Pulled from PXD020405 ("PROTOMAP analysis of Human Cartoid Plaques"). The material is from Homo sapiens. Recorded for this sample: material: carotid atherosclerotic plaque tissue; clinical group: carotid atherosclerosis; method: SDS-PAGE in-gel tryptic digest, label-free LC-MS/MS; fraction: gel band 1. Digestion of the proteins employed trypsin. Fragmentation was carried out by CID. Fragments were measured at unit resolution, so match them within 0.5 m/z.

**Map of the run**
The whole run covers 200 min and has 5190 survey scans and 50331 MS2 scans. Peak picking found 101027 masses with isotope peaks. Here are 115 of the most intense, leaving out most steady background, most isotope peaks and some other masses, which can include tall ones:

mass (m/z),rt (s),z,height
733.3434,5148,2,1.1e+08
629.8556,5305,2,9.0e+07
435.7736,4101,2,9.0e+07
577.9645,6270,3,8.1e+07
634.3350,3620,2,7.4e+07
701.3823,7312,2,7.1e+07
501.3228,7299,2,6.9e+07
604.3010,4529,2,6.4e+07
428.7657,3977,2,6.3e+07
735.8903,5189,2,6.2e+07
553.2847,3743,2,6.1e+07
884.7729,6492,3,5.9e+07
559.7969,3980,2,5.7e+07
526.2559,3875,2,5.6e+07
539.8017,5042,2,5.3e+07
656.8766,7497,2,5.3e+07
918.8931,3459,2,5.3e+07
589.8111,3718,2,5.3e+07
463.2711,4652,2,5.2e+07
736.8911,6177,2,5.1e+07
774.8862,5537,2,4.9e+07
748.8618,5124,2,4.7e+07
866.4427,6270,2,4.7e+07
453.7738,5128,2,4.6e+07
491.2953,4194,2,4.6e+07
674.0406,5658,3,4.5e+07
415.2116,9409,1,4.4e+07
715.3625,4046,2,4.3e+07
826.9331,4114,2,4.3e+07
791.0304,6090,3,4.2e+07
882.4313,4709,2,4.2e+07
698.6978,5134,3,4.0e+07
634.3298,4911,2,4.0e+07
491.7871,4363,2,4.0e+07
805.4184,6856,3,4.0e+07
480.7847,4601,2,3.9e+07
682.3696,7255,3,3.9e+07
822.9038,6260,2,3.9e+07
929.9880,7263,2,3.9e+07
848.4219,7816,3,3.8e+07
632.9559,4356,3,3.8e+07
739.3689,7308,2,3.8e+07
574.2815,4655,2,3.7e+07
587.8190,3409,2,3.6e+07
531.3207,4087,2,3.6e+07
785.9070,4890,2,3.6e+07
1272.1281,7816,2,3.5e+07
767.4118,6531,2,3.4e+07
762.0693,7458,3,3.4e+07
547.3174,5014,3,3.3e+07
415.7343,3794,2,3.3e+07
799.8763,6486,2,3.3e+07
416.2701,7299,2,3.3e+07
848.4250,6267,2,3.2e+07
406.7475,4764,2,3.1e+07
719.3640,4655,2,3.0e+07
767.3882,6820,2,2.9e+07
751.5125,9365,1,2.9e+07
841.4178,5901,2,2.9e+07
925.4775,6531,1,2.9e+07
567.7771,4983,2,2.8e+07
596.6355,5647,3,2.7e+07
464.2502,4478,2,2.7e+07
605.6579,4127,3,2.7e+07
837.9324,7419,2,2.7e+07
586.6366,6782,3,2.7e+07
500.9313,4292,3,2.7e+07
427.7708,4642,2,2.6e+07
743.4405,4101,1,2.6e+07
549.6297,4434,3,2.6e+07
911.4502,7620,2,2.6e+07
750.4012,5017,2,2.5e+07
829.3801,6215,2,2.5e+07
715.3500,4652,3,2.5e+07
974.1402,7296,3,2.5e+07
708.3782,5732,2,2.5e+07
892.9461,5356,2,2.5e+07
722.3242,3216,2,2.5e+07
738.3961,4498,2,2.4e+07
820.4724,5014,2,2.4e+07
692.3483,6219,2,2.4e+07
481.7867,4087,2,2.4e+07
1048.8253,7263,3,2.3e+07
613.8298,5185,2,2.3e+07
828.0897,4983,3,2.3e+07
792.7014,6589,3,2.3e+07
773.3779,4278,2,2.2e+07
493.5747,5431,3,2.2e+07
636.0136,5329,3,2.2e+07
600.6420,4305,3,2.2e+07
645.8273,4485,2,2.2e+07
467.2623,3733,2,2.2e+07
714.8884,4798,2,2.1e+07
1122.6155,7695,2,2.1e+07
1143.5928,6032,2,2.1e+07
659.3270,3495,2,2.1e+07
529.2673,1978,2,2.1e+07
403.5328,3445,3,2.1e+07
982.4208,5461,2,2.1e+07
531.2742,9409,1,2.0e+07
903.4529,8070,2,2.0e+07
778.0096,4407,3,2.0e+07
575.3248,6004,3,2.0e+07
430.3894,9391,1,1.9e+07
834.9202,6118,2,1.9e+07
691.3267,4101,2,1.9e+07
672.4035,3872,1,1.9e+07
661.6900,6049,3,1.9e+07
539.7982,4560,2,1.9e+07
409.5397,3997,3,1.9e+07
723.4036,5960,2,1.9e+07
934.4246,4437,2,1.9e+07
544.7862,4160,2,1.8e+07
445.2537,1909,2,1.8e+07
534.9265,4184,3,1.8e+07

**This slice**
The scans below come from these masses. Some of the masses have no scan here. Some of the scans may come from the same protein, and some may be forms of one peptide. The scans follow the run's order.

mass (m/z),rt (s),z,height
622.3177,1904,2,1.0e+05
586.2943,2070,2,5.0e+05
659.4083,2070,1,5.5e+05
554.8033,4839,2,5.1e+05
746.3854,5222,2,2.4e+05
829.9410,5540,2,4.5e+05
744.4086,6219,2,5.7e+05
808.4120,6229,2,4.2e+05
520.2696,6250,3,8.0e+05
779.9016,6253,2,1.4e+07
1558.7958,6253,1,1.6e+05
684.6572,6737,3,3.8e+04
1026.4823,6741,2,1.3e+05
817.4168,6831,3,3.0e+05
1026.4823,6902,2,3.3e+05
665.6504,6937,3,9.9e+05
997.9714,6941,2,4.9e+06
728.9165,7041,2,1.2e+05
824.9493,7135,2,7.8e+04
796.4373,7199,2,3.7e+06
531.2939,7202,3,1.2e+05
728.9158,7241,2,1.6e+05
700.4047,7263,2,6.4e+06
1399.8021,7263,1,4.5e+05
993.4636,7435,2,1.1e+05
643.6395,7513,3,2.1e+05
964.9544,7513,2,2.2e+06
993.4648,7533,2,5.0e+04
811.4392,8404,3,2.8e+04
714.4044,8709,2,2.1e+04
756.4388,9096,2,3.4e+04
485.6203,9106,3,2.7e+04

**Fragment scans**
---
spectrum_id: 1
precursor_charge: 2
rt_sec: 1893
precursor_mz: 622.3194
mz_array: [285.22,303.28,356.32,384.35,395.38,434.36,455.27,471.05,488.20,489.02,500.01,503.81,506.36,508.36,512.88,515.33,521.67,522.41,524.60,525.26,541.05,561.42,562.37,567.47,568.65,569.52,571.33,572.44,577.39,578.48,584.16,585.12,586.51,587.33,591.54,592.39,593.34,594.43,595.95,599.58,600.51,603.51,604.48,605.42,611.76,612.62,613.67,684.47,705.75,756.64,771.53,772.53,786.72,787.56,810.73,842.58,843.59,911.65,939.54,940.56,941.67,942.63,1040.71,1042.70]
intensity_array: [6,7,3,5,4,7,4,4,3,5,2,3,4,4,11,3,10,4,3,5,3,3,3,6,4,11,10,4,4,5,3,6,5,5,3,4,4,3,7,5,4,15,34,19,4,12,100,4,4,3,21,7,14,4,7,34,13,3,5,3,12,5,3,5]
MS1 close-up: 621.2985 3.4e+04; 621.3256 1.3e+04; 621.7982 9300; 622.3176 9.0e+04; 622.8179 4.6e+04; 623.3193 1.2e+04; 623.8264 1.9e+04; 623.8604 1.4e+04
Matched peaks:
prec-H2O²⁺: 613.67
y7: 842.58
y6: 771.53
y7 isotope: 843.59
y8: 941.67
y9-H2O²⁺: 512.88
y4: 571.33
b3: 303.28
y3: 434.36
y6 isotope: 772.53
b3-H2O: 285.22
b4-H2O: 384.35
y8 isotope: 942.63
y9: 1042.70
b5-H2O: 455.27
y5: 684.47
y4 isotope: 572.44
b9: 911.65
First choice: SNTVASLHTE[+57.0215]K
Reliability: medium
Protein: Apolipoprotein B-100 (APOB, P04114), if the peptide is right

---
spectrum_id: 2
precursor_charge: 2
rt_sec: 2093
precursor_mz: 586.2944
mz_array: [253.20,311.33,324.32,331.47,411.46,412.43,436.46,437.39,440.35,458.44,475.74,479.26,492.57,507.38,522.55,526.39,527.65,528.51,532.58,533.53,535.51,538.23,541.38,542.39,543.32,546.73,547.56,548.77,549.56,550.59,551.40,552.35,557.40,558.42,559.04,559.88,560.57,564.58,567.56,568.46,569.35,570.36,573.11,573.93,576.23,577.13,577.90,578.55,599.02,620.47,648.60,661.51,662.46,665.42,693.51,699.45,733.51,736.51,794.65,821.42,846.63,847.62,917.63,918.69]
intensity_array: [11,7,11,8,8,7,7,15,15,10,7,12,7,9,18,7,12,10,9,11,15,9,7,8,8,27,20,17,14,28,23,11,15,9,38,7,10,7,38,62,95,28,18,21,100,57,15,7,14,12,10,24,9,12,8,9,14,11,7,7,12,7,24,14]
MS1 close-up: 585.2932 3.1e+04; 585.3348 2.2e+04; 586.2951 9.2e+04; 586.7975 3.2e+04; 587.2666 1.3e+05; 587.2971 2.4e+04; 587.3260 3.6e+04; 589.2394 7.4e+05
Matched peaks: none
First choice: no reliable match

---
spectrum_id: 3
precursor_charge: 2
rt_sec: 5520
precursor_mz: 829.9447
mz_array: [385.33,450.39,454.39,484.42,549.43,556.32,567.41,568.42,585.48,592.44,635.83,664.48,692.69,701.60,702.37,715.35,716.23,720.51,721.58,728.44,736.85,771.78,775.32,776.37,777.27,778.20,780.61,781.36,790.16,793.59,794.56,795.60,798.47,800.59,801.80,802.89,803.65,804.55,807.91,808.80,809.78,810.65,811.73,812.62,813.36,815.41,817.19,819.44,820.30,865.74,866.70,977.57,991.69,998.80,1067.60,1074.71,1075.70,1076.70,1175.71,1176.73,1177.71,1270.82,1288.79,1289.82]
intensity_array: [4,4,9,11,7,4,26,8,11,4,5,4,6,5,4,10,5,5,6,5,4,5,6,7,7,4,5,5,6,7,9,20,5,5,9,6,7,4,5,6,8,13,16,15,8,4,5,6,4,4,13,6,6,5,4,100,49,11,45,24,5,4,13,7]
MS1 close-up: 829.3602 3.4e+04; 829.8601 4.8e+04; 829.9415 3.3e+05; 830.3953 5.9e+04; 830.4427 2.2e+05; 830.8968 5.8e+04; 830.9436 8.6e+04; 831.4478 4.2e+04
Matched peaks:
y9: 1074.71
y9 isotope: 1075.70
y10: 1175.71
b6-H2O: 567.41
y10 isotope: 1176.73
y11: 1288.79
b5: 484.42
b6: 585.48
y11 isotope: 1289.82
y8: 977.57
y12²⁺: 701.60
y14²⁺: 780.61
y6: 720.51
y11-H2O: 1270.82
y5: 592.44
b10: 1067.60
b7-H2O: 664.48
First choice: VSALLTPAE[+57.0215]QTGTWK
Reliability: medium
Protein: Apolipoprotein B-100 (APOB, P04114), if the peptide is right

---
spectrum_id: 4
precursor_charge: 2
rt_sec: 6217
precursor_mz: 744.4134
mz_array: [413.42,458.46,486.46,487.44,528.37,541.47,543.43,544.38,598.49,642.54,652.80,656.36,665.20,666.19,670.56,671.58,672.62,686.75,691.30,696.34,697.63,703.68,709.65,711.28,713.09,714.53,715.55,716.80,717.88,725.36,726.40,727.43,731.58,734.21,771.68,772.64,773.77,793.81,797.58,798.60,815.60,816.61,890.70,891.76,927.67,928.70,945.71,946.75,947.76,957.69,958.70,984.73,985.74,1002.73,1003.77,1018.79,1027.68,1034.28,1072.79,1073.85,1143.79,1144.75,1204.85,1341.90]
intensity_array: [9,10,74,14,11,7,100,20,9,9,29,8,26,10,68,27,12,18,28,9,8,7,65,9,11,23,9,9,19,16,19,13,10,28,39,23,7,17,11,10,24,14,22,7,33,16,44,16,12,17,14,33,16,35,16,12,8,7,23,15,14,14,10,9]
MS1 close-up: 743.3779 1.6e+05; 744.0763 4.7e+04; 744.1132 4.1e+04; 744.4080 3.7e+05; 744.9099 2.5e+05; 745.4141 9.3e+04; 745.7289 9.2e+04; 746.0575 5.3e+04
Matched peaks:
y4: 543.43
b9: 945.71
b9-H2O: 927.67
y11²⁺: 652.80
y7: 890.70
y4 isotope: 544.38
b9 isotope: 946.75
b9-H2O isotope: 928.70
y10: 1204.85
b6: 598.49
y5: 642.54
b12: 1341.90
b4: 413.42
b5: 541.47
y7 isotope: 891.76
First choice: ALVEQGFTVPE[+57.0215]IK
Reliability: medium
Protein: Apolipoprotein B-100 (APOB, P04114), if the peptide is right

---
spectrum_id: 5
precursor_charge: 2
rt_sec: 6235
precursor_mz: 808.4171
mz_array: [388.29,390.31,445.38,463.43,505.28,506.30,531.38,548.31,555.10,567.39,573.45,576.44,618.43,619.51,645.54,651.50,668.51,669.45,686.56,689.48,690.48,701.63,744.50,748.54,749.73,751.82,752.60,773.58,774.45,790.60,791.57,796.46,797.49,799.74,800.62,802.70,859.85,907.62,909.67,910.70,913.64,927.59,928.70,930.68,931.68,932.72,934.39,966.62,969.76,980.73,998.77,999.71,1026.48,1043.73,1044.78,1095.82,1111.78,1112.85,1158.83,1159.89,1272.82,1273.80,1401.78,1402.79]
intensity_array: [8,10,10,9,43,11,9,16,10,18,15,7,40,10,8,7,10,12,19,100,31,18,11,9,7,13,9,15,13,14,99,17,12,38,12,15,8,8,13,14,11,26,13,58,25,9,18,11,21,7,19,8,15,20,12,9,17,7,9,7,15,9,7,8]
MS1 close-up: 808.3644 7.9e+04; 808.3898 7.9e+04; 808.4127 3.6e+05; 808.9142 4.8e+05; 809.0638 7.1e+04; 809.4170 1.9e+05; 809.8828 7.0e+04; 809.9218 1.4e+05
Matched peaks:
y6: 689.48
y8: 930.68
y4: 505.28
y5: 618.43
prec-H2O²⁺: 799.74
y6 isotope: 690.48
b8: 927.59
y8 isotope: 931.68
y9: 1043.73
b6: 686.56
b9: 998.77
y12²⁺: 701.63
b10: 1111.78
b7-H2O: 796.46
y7: 802.70
b5: 573.45
y11: 1272.82
b8-NH3: 910.70
b8 isotope: 928.70
b8-H2O: 909.67
y9 isotope: 1044.78
b6-NH3: 669.45
y8-NH3: 913.64
y4 isotope: 506.30
y5 isotope: 619.51
b6-H2O: 668.51
y3: 390.31
y11 isotope: 1273.80
y10: 1158.83
b9 isotope: 999.71
y10 isotope: 1159.89
b10 isotope: 1112.85
y12: 1401.78
b9-H2O: 980.73
First choice: ITENDIQIALDD[+57.0215]AK
Reliability: low
Other contenders: ITENDIQIALD[+57.0215]DAK - very low
Protein: Apolipoprotein B-100 (APOB, P04114), if the peptide is right

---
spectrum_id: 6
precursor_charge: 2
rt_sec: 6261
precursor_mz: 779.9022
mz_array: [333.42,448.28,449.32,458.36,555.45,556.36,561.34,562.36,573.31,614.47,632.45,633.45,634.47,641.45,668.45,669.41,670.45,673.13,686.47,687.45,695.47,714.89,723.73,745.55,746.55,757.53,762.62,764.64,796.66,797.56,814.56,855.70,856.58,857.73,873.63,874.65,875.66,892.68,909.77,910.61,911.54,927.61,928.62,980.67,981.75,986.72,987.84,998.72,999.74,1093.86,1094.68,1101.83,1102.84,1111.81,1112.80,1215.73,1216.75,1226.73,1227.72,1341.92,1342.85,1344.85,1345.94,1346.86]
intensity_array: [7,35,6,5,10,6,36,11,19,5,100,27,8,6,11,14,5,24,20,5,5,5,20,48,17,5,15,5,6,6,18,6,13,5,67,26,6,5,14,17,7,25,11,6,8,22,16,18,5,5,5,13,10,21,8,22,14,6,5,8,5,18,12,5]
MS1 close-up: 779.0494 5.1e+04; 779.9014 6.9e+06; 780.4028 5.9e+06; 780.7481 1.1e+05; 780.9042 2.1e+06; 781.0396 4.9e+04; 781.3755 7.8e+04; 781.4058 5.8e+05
Matched peaks:
y6: 632.45
y8: 873.63
y7: 745.55
y5: 561.34
y4: 448.28
y6 isotope: 633.45
y8 isotope: 874.65
b8: 927.61
y12²⁺: 673.13
y11: 1215.73
y9: 986.72
b10: 1111.81
b6: 686.47
y13²⁺: 723.73
b5: 573.31
b7: 814.56
b9: 998.72
y12: 1344.85
b8-NH3: 910.61
y7 isotope: 746.55
y9 isotope: 987.84
b6-NH3: 669.41
y11 isotope: 1216.75
y8-NH3: 856.58
y10: 1101.83
y12 isotope: 1345.94
b6-H2O: 668.45
b8 isotope: 928.62
y5 isotope: 562.36
b5-H2O: 555.45
y10 isotope: 1102.84
b12: 1341.92
b9-NH3: 981.75
b10 isotope: 1112.80
y3: 333.42
b8-NH3 isotope: 911.54
b11: 1226.73
y4 isotope: 449.32
b7-NH3: 797.56
b9-H2O: 980.67
b7-H2O: 796.66
y8-H2O: 855.70
b9 isotope: 999.74
b11 isotope: 1227.72
b6-NH3 isotope: 670.45
b6 isotope: 687.45
y6-H2O: 614.47
b4: 458.36
y8-NH3 isotope: 857.73
b10-NH3: 1094.68
b12 isotope: 1342.85
b10-H2O: 1093.86
First choice: ITENDIQIALDDAK
Reliability: high
Protein: Apolipoprotein B-100 (APOB, P04114)

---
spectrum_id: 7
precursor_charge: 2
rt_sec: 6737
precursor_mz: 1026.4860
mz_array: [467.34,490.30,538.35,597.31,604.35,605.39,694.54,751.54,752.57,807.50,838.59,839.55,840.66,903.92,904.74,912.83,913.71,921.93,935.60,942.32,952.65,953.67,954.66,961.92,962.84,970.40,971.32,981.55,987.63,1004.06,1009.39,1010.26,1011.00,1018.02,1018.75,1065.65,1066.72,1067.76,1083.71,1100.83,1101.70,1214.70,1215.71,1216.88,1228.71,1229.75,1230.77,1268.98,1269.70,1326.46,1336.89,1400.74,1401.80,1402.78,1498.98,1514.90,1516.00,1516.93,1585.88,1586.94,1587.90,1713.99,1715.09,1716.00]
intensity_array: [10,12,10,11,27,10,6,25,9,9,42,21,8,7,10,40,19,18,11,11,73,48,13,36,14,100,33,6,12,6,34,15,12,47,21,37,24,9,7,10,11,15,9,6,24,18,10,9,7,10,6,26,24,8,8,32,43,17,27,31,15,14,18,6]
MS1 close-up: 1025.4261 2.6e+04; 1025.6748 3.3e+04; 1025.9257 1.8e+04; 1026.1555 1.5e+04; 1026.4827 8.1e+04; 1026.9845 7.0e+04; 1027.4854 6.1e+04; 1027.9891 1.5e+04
Matched peaks:
y15²⁺: 970.40
y7: 952.65
y7 isotope: 953.67
y6: 838.59
y8: 1065.65
y11: 1514.90
y12 isotope: 1586.94
y4: 604.35
y12: 1585.88
y10: 1400.74
y5: 751.54
y9: 1228.71
y10 isotope: 1401.80
y8 isotope: 1066.72
y6 isotope: 839.55
y13 isotope: 1715.09
y9 isotope: 1229.75
b10: 1214.70
y13: 1713.99
b8: 987.63
y3: 490.30
y7-NH3: 935.60
b4: 467.34
y4 isotope: 605.39
b9: 1100.83
b5: 538.35
b10 isotope: 1215.71
b7-NH3: 807.50
y5 isotope: 752.57
b9-NH3: 1083.71
First choice: LPQQAND[+57.0215]YLNSFNWER
Reliability: fairly high
Protein: Apolipoprotein B-100 (APOB, P04114)

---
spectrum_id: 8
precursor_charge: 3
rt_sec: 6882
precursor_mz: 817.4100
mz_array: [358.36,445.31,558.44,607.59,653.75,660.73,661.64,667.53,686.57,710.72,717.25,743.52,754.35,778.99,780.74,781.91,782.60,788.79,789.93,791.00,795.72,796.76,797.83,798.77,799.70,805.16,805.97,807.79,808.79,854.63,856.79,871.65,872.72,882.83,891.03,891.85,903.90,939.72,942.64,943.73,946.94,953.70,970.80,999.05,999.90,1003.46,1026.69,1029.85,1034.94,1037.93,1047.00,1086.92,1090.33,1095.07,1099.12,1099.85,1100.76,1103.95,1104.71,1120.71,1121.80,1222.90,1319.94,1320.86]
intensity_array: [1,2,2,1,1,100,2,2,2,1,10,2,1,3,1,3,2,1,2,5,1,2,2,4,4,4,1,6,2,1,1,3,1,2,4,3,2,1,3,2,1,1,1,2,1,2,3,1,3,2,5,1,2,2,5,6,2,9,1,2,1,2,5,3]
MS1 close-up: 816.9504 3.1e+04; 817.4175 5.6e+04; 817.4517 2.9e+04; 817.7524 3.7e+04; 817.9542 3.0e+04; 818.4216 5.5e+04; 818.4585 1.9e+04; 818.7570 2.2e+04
Matched peaks:
b20²⁺: 1103.95
b19²⁺: 1047.00
b16²⁺: 882.83
b18²⁺: 1003.46
b14²⁺: 789.93
First choice: GESKLEVLNFDFQAN[+0.9840]AQLSNPK
Reliability: medium
Other contenders: GESKLEVLNFDFQ[+0.9840]ANAQLSNPK - very low; GESKLEVLNFDFQANAQ[+0.9840]LSNPK - very low
Protein: Apolipoprotein B-100 (APOB, P04114)

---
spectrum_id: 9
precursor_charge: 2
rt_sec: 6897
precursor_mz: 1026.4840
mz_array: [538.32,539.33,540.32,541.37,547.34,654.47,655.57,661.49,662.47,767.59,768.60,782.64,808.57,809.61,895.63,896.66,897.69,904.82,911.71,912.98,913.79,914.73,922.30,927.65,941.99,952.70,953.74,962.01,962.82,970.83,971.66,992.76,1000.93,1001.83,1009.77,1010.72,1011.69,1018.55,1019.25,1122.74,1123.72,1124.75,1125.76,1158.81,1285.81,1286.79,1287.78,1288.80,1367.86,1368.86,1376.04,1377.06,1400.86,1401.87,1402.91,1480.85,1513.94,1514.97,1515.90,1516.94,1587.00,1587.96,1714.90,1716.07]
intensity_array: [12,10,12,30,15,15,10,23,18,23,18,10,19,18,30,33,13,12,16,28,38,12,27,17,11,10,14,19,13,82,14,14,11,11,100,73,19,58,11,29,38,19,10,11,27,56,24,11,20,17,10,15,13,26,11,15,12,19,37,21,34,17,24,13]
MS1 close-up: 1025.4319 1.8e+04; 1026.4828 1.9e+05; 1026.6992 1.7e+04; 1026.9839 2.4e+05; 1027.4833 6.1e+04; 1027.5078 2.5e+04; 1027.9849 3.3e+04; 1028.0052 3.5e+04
Matched peaks:
y7: 1009.77
y7 isotope: 1010.72
y6: 895.63
y8: 1122.74
y9: 1285.81
b7: 767.59
y4: 661.49
y5: 808.57
y11: 1514.97
y3: 547.34
y10: 1400.86
First choice: LPQQANDYLNSFNWE[+57.0215]R
Reliability: medium
Protein: Apolipoprotein B-100 (APOB, P04114), if the peptide is right

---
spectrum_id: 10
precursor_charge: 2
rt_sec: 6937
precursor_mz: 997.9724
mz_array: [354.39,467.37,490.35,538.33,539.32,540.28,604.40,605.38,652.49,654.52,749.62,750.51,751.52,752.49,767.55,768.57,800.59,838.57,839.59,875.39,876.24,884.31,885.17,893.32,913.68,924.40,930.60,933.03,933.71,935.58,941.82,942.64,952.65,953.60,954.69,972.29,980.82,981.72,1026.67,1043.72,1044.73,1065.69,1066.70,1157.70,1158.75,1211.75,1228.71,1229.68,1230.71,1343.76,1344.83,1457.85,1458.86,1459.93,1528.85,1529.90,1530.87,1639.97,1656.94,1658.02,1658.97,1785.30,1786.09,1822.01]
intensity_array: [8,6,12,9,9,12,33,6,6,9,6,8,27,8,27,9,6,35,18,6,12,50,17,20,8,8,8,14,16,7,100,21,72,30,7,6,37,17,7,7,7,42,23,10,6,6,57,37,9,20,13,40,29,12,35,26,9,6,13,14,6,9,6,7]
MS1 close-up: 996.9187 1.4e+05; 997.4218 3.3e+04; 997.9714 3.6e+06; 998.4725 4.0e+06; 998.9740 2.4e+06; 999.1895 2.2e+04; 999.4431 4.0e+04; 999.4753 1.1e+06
Against scan 7, the neutral mass is about 57.03 Da lighter. The peaks in common include that scan's b5, y3, y4, y5, y6, y7, y8 and y9. Moved by the same mass: that scan's b8 to 930.60, b9 to 1043.72, b10 to 1157.70, y10 to 1343.76, y11 to 1457.85.
Matched peaks:
y15²⁺: 941.82
y7: 952.65
y9: 1228.71
y14-H2O²⁺: 884.31
y8: 1065.69
y11: 1457.85
y9 isotope: 1229.68
y6: 838.57
y12: 1528.85
y4: 604.40
y7 isotope: 953.60
y11 isotope: 1458.86
y5: 751.52
b7: 767.55
y12 isotope: 1529.90
y8 isotope: 1066.70
y14²⁺: 893.32
y10: 1343.76
y6 isotope: 839.59
y13 isotope: 1658.02
y13: 1656.94
y10 isotope: 1344.83
y3: 490.35
b10: 1157.70
b5: 538.33
b7 isotope: 768.57
b7-NH3: 750.51
b8: 930.60
y5 isotope: 752.49
b8-NH3: 913.68
b9-NH3: 1026.67
y7-NH3: 935.58
b9: 1043.72
y4 isotope: 605.38
y9-NH3: 1211.75
b10 isotope: 1158.75
b6: 652.49
b4: 467.37
y13-NH3: 1639.97
b7-H2O: 749.62
First choice: LPQQANDYLNSFNWER
Reliability: high
Protein: Apolipoprotein B-100 (APOB, P04114)

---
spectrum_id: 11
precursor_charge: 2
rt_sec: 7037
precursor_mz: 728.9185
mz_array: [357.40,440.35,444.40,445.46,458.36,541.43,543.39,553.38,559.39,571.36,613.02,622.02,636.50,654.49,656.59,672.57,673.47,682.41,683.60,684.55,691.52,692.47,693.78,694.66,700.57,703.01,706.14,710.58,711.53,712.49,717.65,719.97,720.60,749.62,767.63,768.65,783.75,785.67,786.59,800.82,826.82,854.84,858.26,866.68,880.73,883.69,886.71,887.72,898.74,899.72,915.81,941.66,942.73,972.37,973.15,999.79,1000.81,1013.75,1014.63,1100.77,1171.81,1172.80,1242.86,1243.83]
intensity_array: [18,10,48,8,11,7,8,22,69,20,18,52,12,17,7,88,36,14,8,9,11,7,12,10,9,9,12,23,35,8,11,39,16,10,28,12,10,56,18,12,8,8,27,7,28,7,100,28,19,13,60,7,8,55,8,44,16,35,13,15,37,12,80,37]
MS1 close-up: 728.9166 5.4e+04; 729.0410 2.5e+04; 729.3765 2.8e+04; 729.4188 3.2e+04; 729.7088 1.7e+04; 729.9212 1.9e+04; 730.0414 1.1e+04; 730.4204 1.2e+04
Matched peaks:
y8: 886.71
y6: 672.57
y11: 1242.86
y5: 559.39
y7: 785.67
y11²⁺: 622.02
y4: 444.40
y9: 999.79
prec-H2O²⁺: 719.97
y10: 1171.81
y11 isotope: 1243.83
y6 isotope: 673.47
b9: 1013.75
y8 isotope: 887.72
b7-H2O or y7-H2O: 767.63
b8-H2O: 880.73
b5-H2O: 553.38
b5: 571.36
b8: 898.74
y3: 357.40
y7 isotope: 786.59
b6-H2O: 654.49
y9 isotope: 1000.81
b10: 1100.77
b9 isotope: 1014.63
b8 isotope: 899.72
y10 isotope: 1172.80
b4: 458.36
b4-H2O: 440.35
y4 isotope: 445.46
a5: 543.39
y5-H2O: 541.43
First choice: TLAD[+57.0215]LTLLDSPIK
Reliability: fairly high
Protein: Apolipoprotein B-100 (APOB, P04114)

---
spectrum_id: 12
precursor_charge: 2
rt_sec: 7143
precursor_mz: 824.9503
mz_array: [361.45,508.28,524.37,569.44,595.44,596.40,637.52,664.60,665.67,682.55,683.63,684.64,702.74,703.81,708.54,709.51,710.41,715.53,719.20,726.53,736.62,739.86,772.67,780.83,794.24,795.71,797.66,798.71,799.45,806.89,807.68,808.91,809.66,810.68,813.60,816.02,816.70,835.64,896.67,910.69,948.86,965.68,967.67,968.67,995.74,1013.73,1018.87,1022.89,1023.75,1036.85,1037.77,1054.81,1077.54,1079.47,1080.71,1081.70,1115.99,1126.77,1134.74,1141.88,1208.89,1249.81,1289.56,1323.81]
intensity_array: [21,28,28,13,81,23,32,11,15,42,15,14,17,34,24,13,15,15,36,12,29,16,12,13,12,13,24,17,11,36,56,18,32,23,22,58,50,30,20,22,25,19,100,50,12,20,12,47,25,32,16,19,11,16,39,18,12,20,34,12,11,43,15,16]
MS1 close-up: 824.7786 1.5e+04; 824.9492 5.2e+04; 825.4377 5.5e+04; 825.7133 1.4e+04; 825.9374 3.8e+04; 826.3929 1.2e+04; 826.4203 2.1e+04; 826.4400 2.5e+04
Matched peaks:
y8: 967.67
y4: 595.44
prec-H2O²⁺: 816.02
y8 isotope: 968.67
b6: 682.55
y9: 1080.71
y12²⁺: 719.20
y6: 809.66
y3: 508.28
y5: 708.54
y4 isotope: 596.40
y7: 910.69
y2: 361.45
b10: 1054.81
y9 isotope: 1081.70
y11: 1323.81
b6 isotope: 683.63
y5 isotope: 709.51
b5: 569.44
b11: 1141.88
b6-H2O: 664.60
y10: 1208.89
First choice: VLLDQLGTTISFE[+57.0215]R
Reliability: medium
Protein: Apolipoprotein B-100 (APOB, P04114), if the peptide is right

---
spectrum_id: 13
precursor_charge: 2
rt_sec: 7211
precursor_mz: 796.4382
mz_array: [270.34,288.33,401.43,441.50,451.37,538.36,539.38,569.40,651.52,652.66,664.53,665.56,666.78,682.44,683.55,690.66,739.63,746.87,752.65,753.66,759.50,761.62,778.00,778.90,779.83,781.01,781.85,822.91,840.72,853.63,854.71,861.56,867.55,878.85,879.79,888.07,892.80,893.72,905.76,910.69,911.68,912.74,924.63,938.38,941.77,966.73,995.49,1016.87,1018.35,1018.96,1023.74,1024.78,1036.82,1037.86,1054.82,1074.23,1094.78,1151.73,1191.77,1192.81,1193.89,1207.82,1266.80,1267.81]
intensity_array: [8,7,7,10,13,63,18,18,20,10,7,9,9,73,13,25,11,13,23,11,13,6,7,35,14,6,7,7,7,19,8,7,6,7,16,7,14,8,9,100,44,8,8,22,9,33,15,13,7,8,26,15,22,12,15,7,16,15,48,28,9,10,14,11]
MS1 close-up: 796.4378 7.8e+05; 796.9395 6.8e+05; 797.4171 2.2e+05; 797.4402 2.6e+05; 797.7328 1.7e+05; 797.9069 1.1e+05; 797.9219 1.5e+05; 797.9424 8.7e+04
Matched peaks:
y8: 910.69
b6: 682.44
y4: 538.36
y8 isotope: 911.68
y9: 1023.74
y12²⁺: 690.66
y6: 752.65
b10-H2O: 1036.82
y5: 651.52
y7: 853.63
y4 isotope: 539.38
b5: 569.40
y10: 1151.73
b10: 1054.82
y9 isotope: 1024.78
y11: 1266.80
y3: 451.37
b6 isotope: 683.55
b10-H2O isotope: 1037.86
y11 isotope: 1267.81
b7: 739.63
y6 isotope: 753.66
y5 isotope: 652.66
b4: 441.50
b9: 941.77
b6-NH3: 665.56
b9-NH3: 924.63
y7 isotope: 854.71
b8: 840.72
b6-H2O: 664.53
First choice: VLLDQLGTTISFER
Reliability: high
Protein: Apolipoprotein B-100 (APOB, P04114)

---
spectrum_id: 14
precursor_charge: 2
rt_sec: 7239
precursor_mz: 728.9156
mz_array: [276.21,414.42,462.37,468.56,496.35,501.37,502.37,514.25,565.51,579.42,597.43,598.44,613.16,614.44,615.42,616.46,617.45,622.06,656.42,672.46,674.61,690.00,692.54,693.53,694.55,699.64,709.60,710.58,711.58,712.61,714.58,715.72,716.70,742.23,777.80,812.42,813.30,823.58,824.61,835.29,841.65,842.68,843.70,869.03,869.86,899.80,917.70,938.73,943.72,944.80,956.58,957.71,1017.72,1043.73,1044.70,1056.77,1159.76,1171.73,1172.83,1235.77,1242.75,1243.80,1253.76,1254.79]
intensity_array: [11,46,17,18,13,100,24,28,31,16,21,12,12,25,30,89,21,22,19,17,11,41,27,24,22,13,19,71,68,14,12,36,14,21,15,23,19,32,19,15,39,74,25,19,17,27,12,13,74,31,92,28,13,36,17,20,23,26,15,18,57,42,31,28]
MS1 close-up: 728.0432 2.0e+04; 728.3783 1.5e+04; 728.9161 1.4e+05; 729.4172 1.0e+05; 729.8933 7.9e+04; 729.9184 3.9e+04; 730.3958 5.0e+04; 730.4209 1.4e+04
Matched peaks: none
First choice: not identified

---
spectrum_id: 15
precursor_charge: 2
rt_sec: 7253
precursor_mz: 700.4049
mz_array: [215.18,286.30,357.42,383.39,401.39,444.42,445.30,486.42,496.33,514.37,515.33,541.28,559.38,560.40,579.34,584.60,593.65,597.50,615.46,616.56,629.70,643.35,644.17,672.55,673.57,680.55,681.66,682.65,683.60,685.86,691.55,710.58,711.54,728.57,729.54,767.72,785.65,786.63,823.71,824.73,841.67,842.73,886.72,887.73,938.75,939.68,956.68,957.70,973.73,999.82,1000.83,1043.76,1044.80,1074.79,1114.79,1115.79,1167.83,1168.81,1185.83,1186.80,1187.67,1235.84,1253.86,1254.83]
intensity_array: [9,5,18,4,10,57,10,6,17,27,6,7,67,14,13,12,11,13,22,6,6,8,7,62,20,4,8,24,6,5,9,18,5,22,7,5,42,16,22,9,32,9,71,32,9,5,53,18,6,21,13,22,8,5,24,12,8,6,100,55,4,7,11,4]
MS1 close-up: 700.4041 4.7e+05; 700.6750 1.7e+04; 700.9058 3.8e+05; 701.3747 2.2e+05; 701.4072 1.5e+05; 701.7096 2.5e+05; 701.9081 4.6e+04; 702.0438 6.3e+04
Compared with scan 11, this peptide measures about 57.03 Da lighter. The peaks in common include that scan's y3, y4, y5, y6, y7, y8 and y9. Shifted by that mass: scan 11's b4 to 401.39, b5 to 514.37, b8 to 841.67, b9 to 956.68, b10 to 1043.76.
Matched peaks:
y11: 1185.83
y8: 886.72
y5: 559.38
y6: 672.55
y4: 444.42
y11 isotope: 1186.80
b9: 956.68
y7: 785.65
b8: 841.67
y8 isotope: 887.73
b5: 514.37
y10: 1114.79
b7: 728.57
b6: 615.46
b8-H2O: 823.71
b10: 1043.76
y9: 999.82
y6 isotope: 673.57
b7-H2O: 710.58
b9 isotope: 957.70
y3: 357.42
b5-H2O: 496.33
y7 isotope: 786.63
y5 isotope: 560.40
b6-H2O: 597.50
y9 isotope: 1000.83
y10 isotope: 1115.79
y11-H2O²⁺: 584.60
y11²⁺: 593.65
b12: 1253.86
y4 isotope: 445.30
b4: 401.39
b9-H2O: 938.75
prec-H2O²⁺: 691.55
b8-H2O isotope: 824.73
b2: 215.18
b8 isotope: 842.73
b10 isotope: 1044.80
y11-H2O: 1167.83
b12-H2O: 1235.84
b7 isotope: 729.54
a5: 486.42
b5 isotope: 515.33
b6 isotope: 616.56
b3: 286.30
y7-H2O: 767.72
b12 isotope: 1254.83
b4-H2O: 383.39
First choice: TLADLTLLDSPIK
Reliability: high
Protein: Apolipoprotein B-100 (APOB, P04114)

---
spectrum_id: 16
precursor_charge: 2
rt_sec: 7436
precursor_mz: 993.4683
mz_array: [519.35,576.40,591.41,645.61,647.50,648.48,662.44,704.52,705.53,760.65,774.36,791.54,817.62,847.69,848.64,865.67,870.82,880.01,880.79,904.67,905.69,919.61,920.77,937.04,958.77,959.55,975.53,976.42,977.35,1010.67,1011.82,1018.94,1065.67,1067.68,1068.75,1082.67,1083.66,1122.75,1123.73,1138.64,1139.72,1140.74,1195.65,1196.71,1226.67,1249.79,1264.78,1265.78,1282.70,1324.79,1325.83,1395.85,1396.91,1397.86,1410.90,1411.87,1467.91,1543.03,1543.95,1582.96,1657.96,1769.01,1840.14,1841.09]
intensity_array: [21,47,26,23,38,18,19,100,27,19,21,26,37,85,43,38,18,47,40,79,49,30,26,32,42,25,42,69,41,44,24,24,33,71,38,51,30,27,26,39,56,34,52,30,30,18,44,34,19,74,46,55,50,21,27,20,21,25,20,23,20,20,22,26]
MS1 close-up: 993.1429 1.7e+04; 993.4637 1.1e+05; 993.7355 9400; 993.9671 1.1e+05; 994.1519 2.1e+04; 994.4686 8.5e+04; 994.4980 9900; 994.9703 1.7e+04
Matched peaks:
y5: 704.52
y7: 904.67
y10: 1324.79
y8: 1067.68
y11: 1395.85
y9: 1195.65
b9: 1082.67
y11 isotope: 1396.91
y7 isotope: 905.69
y4: 576.40
y14²⁺: 880.01
y10 isotope: 1325.83
b11-H2O: 1264.78
y8 isotope: 1068.75
y6: 817.62
b11-H2O isotope: 1265.78
b8: 919.61
y9 isotope: 1196.71
b9 isotope: 1083.66
y5 isotope: 705.53
b12: 1410.90
b7: 791.54
b5: 591.41
y12: 1543.03
b13: 1582.96
b7-NH3: 774.36
b14: 1769.01
y12 isotope: 1543.95
b12 isotope: 1411.87
y13: 1657.96
b11: 1282.70
b6: 662.44
First choice: NLTDFAEQYSIQD[+57.0215]WAK
Reliability: medium
Protein: Apolipoprotein B-100 (APOB, P04114), if the peptide is right

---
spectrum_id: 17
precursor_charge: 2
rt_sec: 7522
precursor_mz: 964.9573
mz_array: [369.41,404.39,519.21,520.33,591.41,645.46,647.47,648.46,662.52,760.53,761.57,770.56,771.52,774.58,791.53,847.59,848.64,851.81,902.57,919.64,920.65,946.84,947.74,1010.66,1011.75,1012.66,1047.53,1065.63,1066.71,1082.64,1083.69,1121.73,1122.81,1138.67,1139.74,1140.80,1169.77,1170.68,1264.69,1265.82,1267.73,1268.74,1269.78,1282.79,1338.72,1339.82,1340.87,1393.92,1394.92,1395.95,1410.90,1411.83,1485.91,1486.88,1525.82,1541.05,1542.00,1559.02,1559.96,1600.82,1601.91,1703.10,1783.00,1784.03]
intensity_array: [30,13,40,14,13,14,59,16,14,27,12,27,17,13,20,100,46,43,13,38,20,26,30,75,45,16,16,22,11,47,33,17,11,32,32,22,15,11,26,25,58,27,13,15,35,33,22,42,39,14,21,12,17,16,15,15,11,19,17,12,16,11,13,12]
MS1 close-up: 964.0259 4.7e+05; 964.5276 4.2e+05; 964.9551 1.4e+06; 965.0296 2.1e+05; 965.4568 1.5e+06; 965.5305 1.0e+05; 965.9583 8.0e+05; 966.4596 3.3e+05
Matched peaks:
y7: 847.59
y8: 1010.66
y5: 647.47
y10: 1267.73
b9: 1082.64
y7 isotope: 848.64
y8 isotope: 1011.75
y14²⁺: 851.81
y4: 519.21
b8: 919.64
y11: 1338.72
b9 isotope: 1083.69
y11 isotope: 1339.82
y9: 1138.67
y6: 760.53
y10 isotope: 1268.74
b11-H2O: 1264.69
b11-H2O isotope: 1265.82
b9-NH3: 1065.63
b12: 1410.90
b8 isotope: 920.65
b7: 791.53
y12: 1485.91
y9-NH3: 1121.73
y12 isotope: 1486.88
y5 isotope: 648.46
b13: 1525.82
b10: 1169.77
b11: 1282.79
b6: 662.52
b6-NH3: 645.46
y4 isotope: 520.33
b7-NH3: 774.58
y3: 404.39
b8-NH3: 902.57
b5: 591.41
b15: 1783.00
b15 isotope: 1784.03
b12 isotope: 1411.83
y6 isotope: 761.57
y13: 1600.82
b9-NH3 isotope: 1066.71
y9-NH3 isotope: 1122.81
b10 isotope: 1170.68
First choice: NLTDFAEQYSIQDWAK
Reliability: high
Protein: Apolipoprotein B-100 (APOB, P04114)

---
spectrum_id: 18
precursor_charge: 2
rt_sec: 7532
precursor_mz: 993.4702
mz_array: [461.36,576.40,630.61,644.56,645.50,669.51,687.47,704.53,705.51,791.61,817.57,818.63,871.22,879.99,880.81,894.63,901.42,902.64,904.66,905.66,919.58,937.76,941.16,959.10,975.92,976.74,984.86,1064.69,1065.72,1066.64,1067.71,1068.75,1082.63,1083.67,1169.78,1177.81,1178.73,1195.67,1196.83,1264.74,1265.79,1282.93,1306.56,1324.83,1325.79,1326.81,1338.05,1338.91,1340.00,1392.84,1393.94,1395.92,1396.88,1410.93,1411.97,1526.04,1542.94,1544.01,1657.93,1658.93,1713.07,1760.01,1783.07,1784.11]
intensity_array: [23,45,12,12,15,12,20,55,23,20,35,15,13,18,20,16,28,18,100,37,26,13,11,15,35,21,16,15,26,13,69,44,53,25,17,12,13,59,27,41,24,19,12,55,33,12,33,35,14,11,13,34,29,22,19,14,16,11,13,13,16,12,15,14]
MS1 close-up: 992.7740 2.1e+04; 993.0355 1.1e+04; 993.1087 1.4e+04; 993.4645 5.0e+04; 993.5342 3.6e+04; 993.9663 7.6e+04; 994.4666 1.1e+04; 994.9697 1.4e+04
Matched peaks: none
First choice: no reliable match

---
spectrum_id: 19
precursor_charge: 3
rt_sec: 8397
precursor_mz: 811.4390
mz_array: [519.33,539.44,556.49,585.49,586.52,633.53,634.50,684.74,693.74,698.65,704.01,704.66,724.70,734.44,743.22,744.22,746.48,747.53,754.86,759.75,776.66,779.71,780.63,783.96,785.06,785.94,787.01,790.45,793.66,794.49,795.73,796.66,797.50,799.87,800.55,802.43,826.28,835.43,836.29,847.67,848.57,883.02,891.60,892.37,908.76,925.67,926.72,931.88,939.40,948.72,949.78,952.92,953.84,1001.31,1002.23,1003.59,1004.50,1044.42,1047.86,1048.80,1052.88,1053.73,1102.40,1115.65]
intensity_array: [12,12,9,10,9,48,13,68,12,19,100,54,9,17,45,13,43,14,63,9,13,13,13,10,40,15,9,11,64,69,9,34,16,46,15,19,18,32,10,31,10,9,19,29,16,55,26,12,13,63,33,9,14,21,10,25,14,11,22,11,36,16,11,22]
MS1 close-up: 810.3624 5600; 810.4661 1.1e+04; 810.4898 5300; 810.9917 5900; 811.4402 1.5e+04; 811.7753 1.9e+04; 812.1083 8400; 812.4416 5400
Matched peaks:
b12-H2O²⁺ or b6: 684.74
b14²⁺: 793.66
y8: 948.72
y13²⁺: 754.86
b8: 925.67
y5: 633.53
b13²⁺: 743.22
y6: 746.48
y18²⁺: 1052.88
y8 isotope: 949.78
y7: 847.67
b8 isotope: 926.72
y9: 1047.86
b18²⁺: 1001.31
y6 isotope: 747.53
y5 isotope: 634.50
y16²⁺: 939.40
b5-NH3: 539.44
b12²⁺: 693.74
y4: 519.33
y19²⁺: 1102.40
y9 isotope: 1048.80
y7 isotope: 848.57
b5: 556.49
First choice: QTVNLQLQPYSLVTTLNSD[+57.0215]LK
Reliability: medium
Protein: Apolipoprotein B-100 (APOB, P04114), if the peptide is right

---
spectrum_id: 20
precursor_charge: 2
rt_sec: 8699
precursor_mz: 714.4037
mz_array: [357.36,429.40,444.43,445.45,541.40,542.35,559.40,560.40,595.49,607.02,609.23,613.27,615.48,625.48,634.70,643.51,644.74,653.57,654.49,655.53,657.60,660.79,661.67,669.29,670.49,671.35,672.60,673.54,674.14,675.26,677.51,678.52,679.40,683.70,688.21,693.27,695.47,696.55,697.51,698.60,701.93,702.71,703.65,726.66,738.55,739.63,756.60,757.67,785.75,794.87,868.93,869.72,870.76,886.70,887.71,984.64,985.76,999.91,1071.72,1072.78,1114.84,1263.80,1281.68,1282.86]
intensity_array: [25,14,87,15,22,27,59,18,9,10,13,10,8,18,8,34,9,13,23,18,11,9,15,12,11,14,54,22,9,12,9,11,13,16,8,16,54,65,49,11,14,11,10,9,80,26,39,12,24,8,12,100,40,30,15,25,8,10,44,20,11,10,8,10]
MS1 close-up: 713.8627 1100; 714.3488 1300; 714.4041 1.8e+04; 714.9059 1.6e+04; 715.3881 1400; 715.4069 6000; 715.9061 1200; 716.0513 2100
Compared with scan 15, the neutral mass is about 28.00 Da heavier. The peaks in common include that scan's y3, y4, y5, y6, y7, y8, y9 and y10. Shifted by that mass: scan 15's b4 to 429.40, b5 to 542.35, b6 to 643.51, b7 to 756.60, b8 to 869.72.
Matched peaks:
b8: 869.72
y4: 444.43
b7-H2O: 738.55
y5: 559.40
y6: 672.60
b10: 1071.72
b8 isotope: 870.76
b7: 756.60
b6: 643.51
y8: 886.70
b5: 542.35
b7-H2O isotope: 739.63
b9: 984.64
y3: 357.36
y7: 785.75
y5-H2O: 541.40
y6 isotope: 673.54
b10 isotope: 1072.78
b6-H2O: 625.48
y5 isotope: 560.40
y8 isotope: 887.71
y4 isotope: 445.45
b4: 429.40
b7 isotope: 757.67
y10: 1114.84
y9: 999.91
b12-H2O: 1263.80
a6: 615.48
b9 isotope: 985.76
First choice: [+27.9949]-TLADLTLLDSPIK
Reliability: fairly high
Protein: Apolipoprotein B-100 (APOB, P04114)

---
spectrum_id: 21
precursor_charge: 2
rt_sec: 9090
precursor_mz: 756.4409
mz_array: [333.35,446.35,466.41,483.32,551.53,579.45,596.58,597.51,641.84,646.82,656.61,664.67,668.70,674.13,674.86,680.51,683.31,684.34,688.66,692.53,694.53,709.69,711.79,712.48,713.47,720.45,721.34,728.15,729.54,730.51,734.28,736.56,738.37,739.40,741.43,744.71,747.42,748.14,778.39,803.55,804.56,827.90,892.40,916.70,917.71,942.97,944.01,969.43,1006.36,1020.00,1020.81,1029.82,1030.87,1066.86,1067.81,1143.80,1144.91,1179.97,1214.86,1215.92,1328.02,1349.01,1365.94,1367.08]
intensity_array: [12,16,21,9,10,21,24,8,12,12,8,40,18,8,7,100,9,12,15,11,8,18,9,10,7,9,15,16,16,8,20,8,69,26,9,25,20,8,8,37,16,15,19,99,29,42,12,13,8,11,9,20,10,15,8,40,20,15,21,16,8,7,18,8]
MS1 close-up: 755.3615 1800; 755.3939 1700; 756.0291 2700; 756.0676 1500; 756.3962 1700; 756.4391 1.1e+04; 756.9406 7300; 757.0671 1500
Matched peaks:
y7: 916.70
y9: 1143.80
y11²⁺: 664.67
y6: 803.55
y7 isotope: 917.71
b6: 596.58
y10: 1214.86
b5-NH3: 466.41
b6-NH3: 579.45
y9 isotope: 1144.91
y8: 1029.82
b12: 1365.94
b7: 709.69
y6 isotope: 804.56
y10 isotope: 1215.92
y3: 446.35
y5: 688.66
b10: 1066.86
b11: 1179.97
y2: 333.35
b7-NH3: 692.53
y8 isotope: 1030.87
b10 isotope: 1067.81
b6 isotope: 597.51
b12 isotope: 1367.08
y11: 1328.02
b12-NH3: 1349.01
First choice: IAIANIIDEIIE[+57.0215]K
Reliability: fairly high
Protein: Apolipoprotein B-100 (APOB, P04114)

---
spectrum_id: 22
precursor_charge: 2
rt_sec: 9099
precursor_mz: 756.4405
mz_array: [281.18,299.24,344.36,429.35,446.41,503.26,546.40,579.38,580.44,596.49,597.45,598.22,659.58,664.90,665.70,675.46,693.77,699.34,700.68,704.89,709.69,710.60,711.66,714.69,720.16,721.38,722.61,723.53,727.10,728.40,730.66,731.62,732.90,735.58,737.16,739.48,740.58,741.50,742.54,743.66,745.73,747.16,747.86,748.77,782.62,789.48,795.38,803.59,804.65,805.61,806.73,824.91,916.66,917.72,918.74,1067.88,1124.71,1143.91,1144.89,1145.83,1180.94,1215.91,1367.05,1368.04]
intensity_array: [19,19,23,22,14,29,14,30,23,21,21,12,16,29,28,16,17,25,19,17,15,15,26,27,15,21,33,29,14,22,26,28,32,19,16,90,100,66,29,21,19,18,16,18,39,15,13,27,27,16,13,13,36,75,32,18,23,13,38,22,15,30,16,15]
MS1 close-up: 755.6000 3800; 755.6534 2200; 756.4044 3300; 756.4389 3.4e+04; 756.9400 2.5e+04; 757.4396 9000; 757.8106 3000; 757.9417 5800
Matched peaks: none
First choice: unidentified

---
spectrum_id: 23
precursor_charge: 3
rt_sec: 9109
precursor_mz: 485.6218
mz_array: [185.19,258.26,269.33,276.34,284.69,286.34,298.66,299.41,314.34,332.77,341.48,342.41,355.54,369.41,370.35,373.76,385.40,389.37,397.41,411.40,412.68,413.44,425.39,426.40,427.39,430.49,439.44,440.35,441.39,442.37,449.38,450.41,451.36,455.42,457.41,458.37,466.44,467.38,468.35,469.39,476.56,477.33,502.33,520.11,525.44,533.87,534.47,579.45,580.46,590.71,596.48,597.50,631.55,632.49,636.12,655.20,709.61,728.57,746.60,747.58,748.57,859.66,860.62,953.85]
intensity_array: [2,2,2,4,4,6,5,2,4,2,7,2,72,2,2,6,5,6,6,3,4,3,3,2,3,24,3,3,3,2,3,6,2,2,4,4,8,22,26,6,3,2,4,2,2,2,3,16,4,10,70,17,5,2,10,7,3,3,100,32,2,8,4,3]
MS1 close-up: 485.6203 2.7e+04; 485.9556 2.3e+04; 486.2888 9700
Against scan 21, this peptide measures about 57.02 Da lighter. Recurring here: scan 21's b6 and b7. Shifted by that mass: scan 21's y2 to 276.34, y3 to 389.37, y5 to 631.55, y6 to 746.60, y7 to 859.66.
Matched peaks:
y6: 746.60
b7²⁺: 355.54
b6: 596.48
y6 isotope: 747.58
b9-H2O²⁺: 468.35
y7²⁺: 430.49
b6 isotope: 597.50
y10²⁺: 579.45
b11²⁺: 590.71
y11²⁺: 636.12
b5-NH3: 466.44
y7: 859.66
y3: 389.37
y5: 631.55
y7 isotope: 860.62
y2: 276.34
b7: 709.61
y6-H2O: 728.57
b4: 369.41
b2: 185.19
y5 isotope: 632.49
First choice: IAIANIIDEIIEK
Reliability: high
Protein: Apolipoprotein B-100 (APOB, P04114)

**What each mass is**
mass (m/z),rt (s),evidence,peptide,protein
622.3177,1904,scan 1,SNTVASLHTE[+57.0215]K (uncertain),"APOB, if the peptide is right"
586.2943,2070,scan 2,unknown,-
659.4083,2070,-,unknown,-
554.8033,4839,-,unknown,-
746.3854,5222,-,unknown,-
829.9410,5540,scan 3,VSALLTPAE[+57.0215]QTGTWK (uncertain),"APOB, if the peptide is right"
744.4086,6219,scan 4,ALVEQGFTVPE[+57.0215]IK (uncertain),"APOB, if the peptide is right"
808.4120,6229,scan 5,ITENDIQIALDD[+57.0215]AK (uncertain),"APOB, if the peptide is right"
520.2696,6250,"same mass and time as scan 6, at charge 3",ITENDIQIALDDAK,APOB
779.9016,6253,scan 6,ITENDIQIALDDAK,APOB
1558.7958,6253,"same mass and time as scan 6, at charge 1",ITENDIQIALDDAK,APOB
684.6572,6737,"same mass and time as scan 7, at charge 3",LPQQAND[+57.0215]YLNSFNWER,APOB
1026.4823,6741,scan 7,LPQQAND[+57.0215]YLNSFNWER,APOB
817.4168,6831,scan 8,GESKLEVLNFDFQAN[+0.9840]AQLSNPK (site uncertain),APOB
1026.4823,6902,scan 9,LPQQANDYLNSFNWE[+57.0215]R (uncertain),"APOB, if the peptide is right"
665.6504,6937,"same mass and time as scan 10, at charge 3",LPQQANDYLNSFNWER,APOB
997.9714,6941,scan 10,LPQQANDYLNSFNWER,APOB
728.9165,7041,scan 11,TLAD[+57.0215]LTLLDSPIK,APOB
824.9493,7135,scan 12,VLLDQLGTTISFE[+57.0215]R (uncertain),"APOB, if the peptide is right"
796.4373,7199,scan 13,VLLDQLGTTISFER,APOB
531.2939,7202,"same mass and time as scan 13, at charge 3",VLLDQLGTTISFER,APOB
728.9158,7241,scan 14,unknown,-
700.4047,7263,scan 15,TLADLTLLDSPIK,APOB
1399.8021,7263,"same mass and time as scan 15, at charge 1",TLADLTLLDSPIK,APOB
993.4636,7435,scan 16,NLTDFAEQYSIQD[+57.0215]WAK (uncertain),"APOB, if the peptide is right"
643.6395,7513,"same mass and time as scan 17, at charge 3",NLTDFAEQYSIQDWAK,APOB
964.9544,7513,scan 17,NLTDFAEQYSIQDWAK,APOB
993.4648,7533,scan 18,unknown,-
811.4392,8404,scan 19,QTVNLQLQPYSLVTTLNSD[+57.0215]LK (uncertain),"APOB, if the peptide is right"
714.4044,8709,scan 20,[+27.9949]-TLADLTLLDSPIK,APOB
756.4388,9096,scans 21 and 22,IAIANIIDEIIE[+57.0215]K,APOB
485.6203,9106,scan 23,IAIANIIDEIIEK,APOB

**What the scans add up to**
- Scans 6, 7, 8, 10, 11, 13, 15, 17, 20, 21 and 23: 7 peptides of Apolipoprotein B-100 (APOB, P04114). These scans cover residues 2013-2025, 2118-2133, 2151-2164, 2196-2208, 2296-2309, 2560-2575 and 2797-2818 of its 4563 residues. Scans 1, 3, 4, 5, 9, 12, 16 and 19 may belong here too.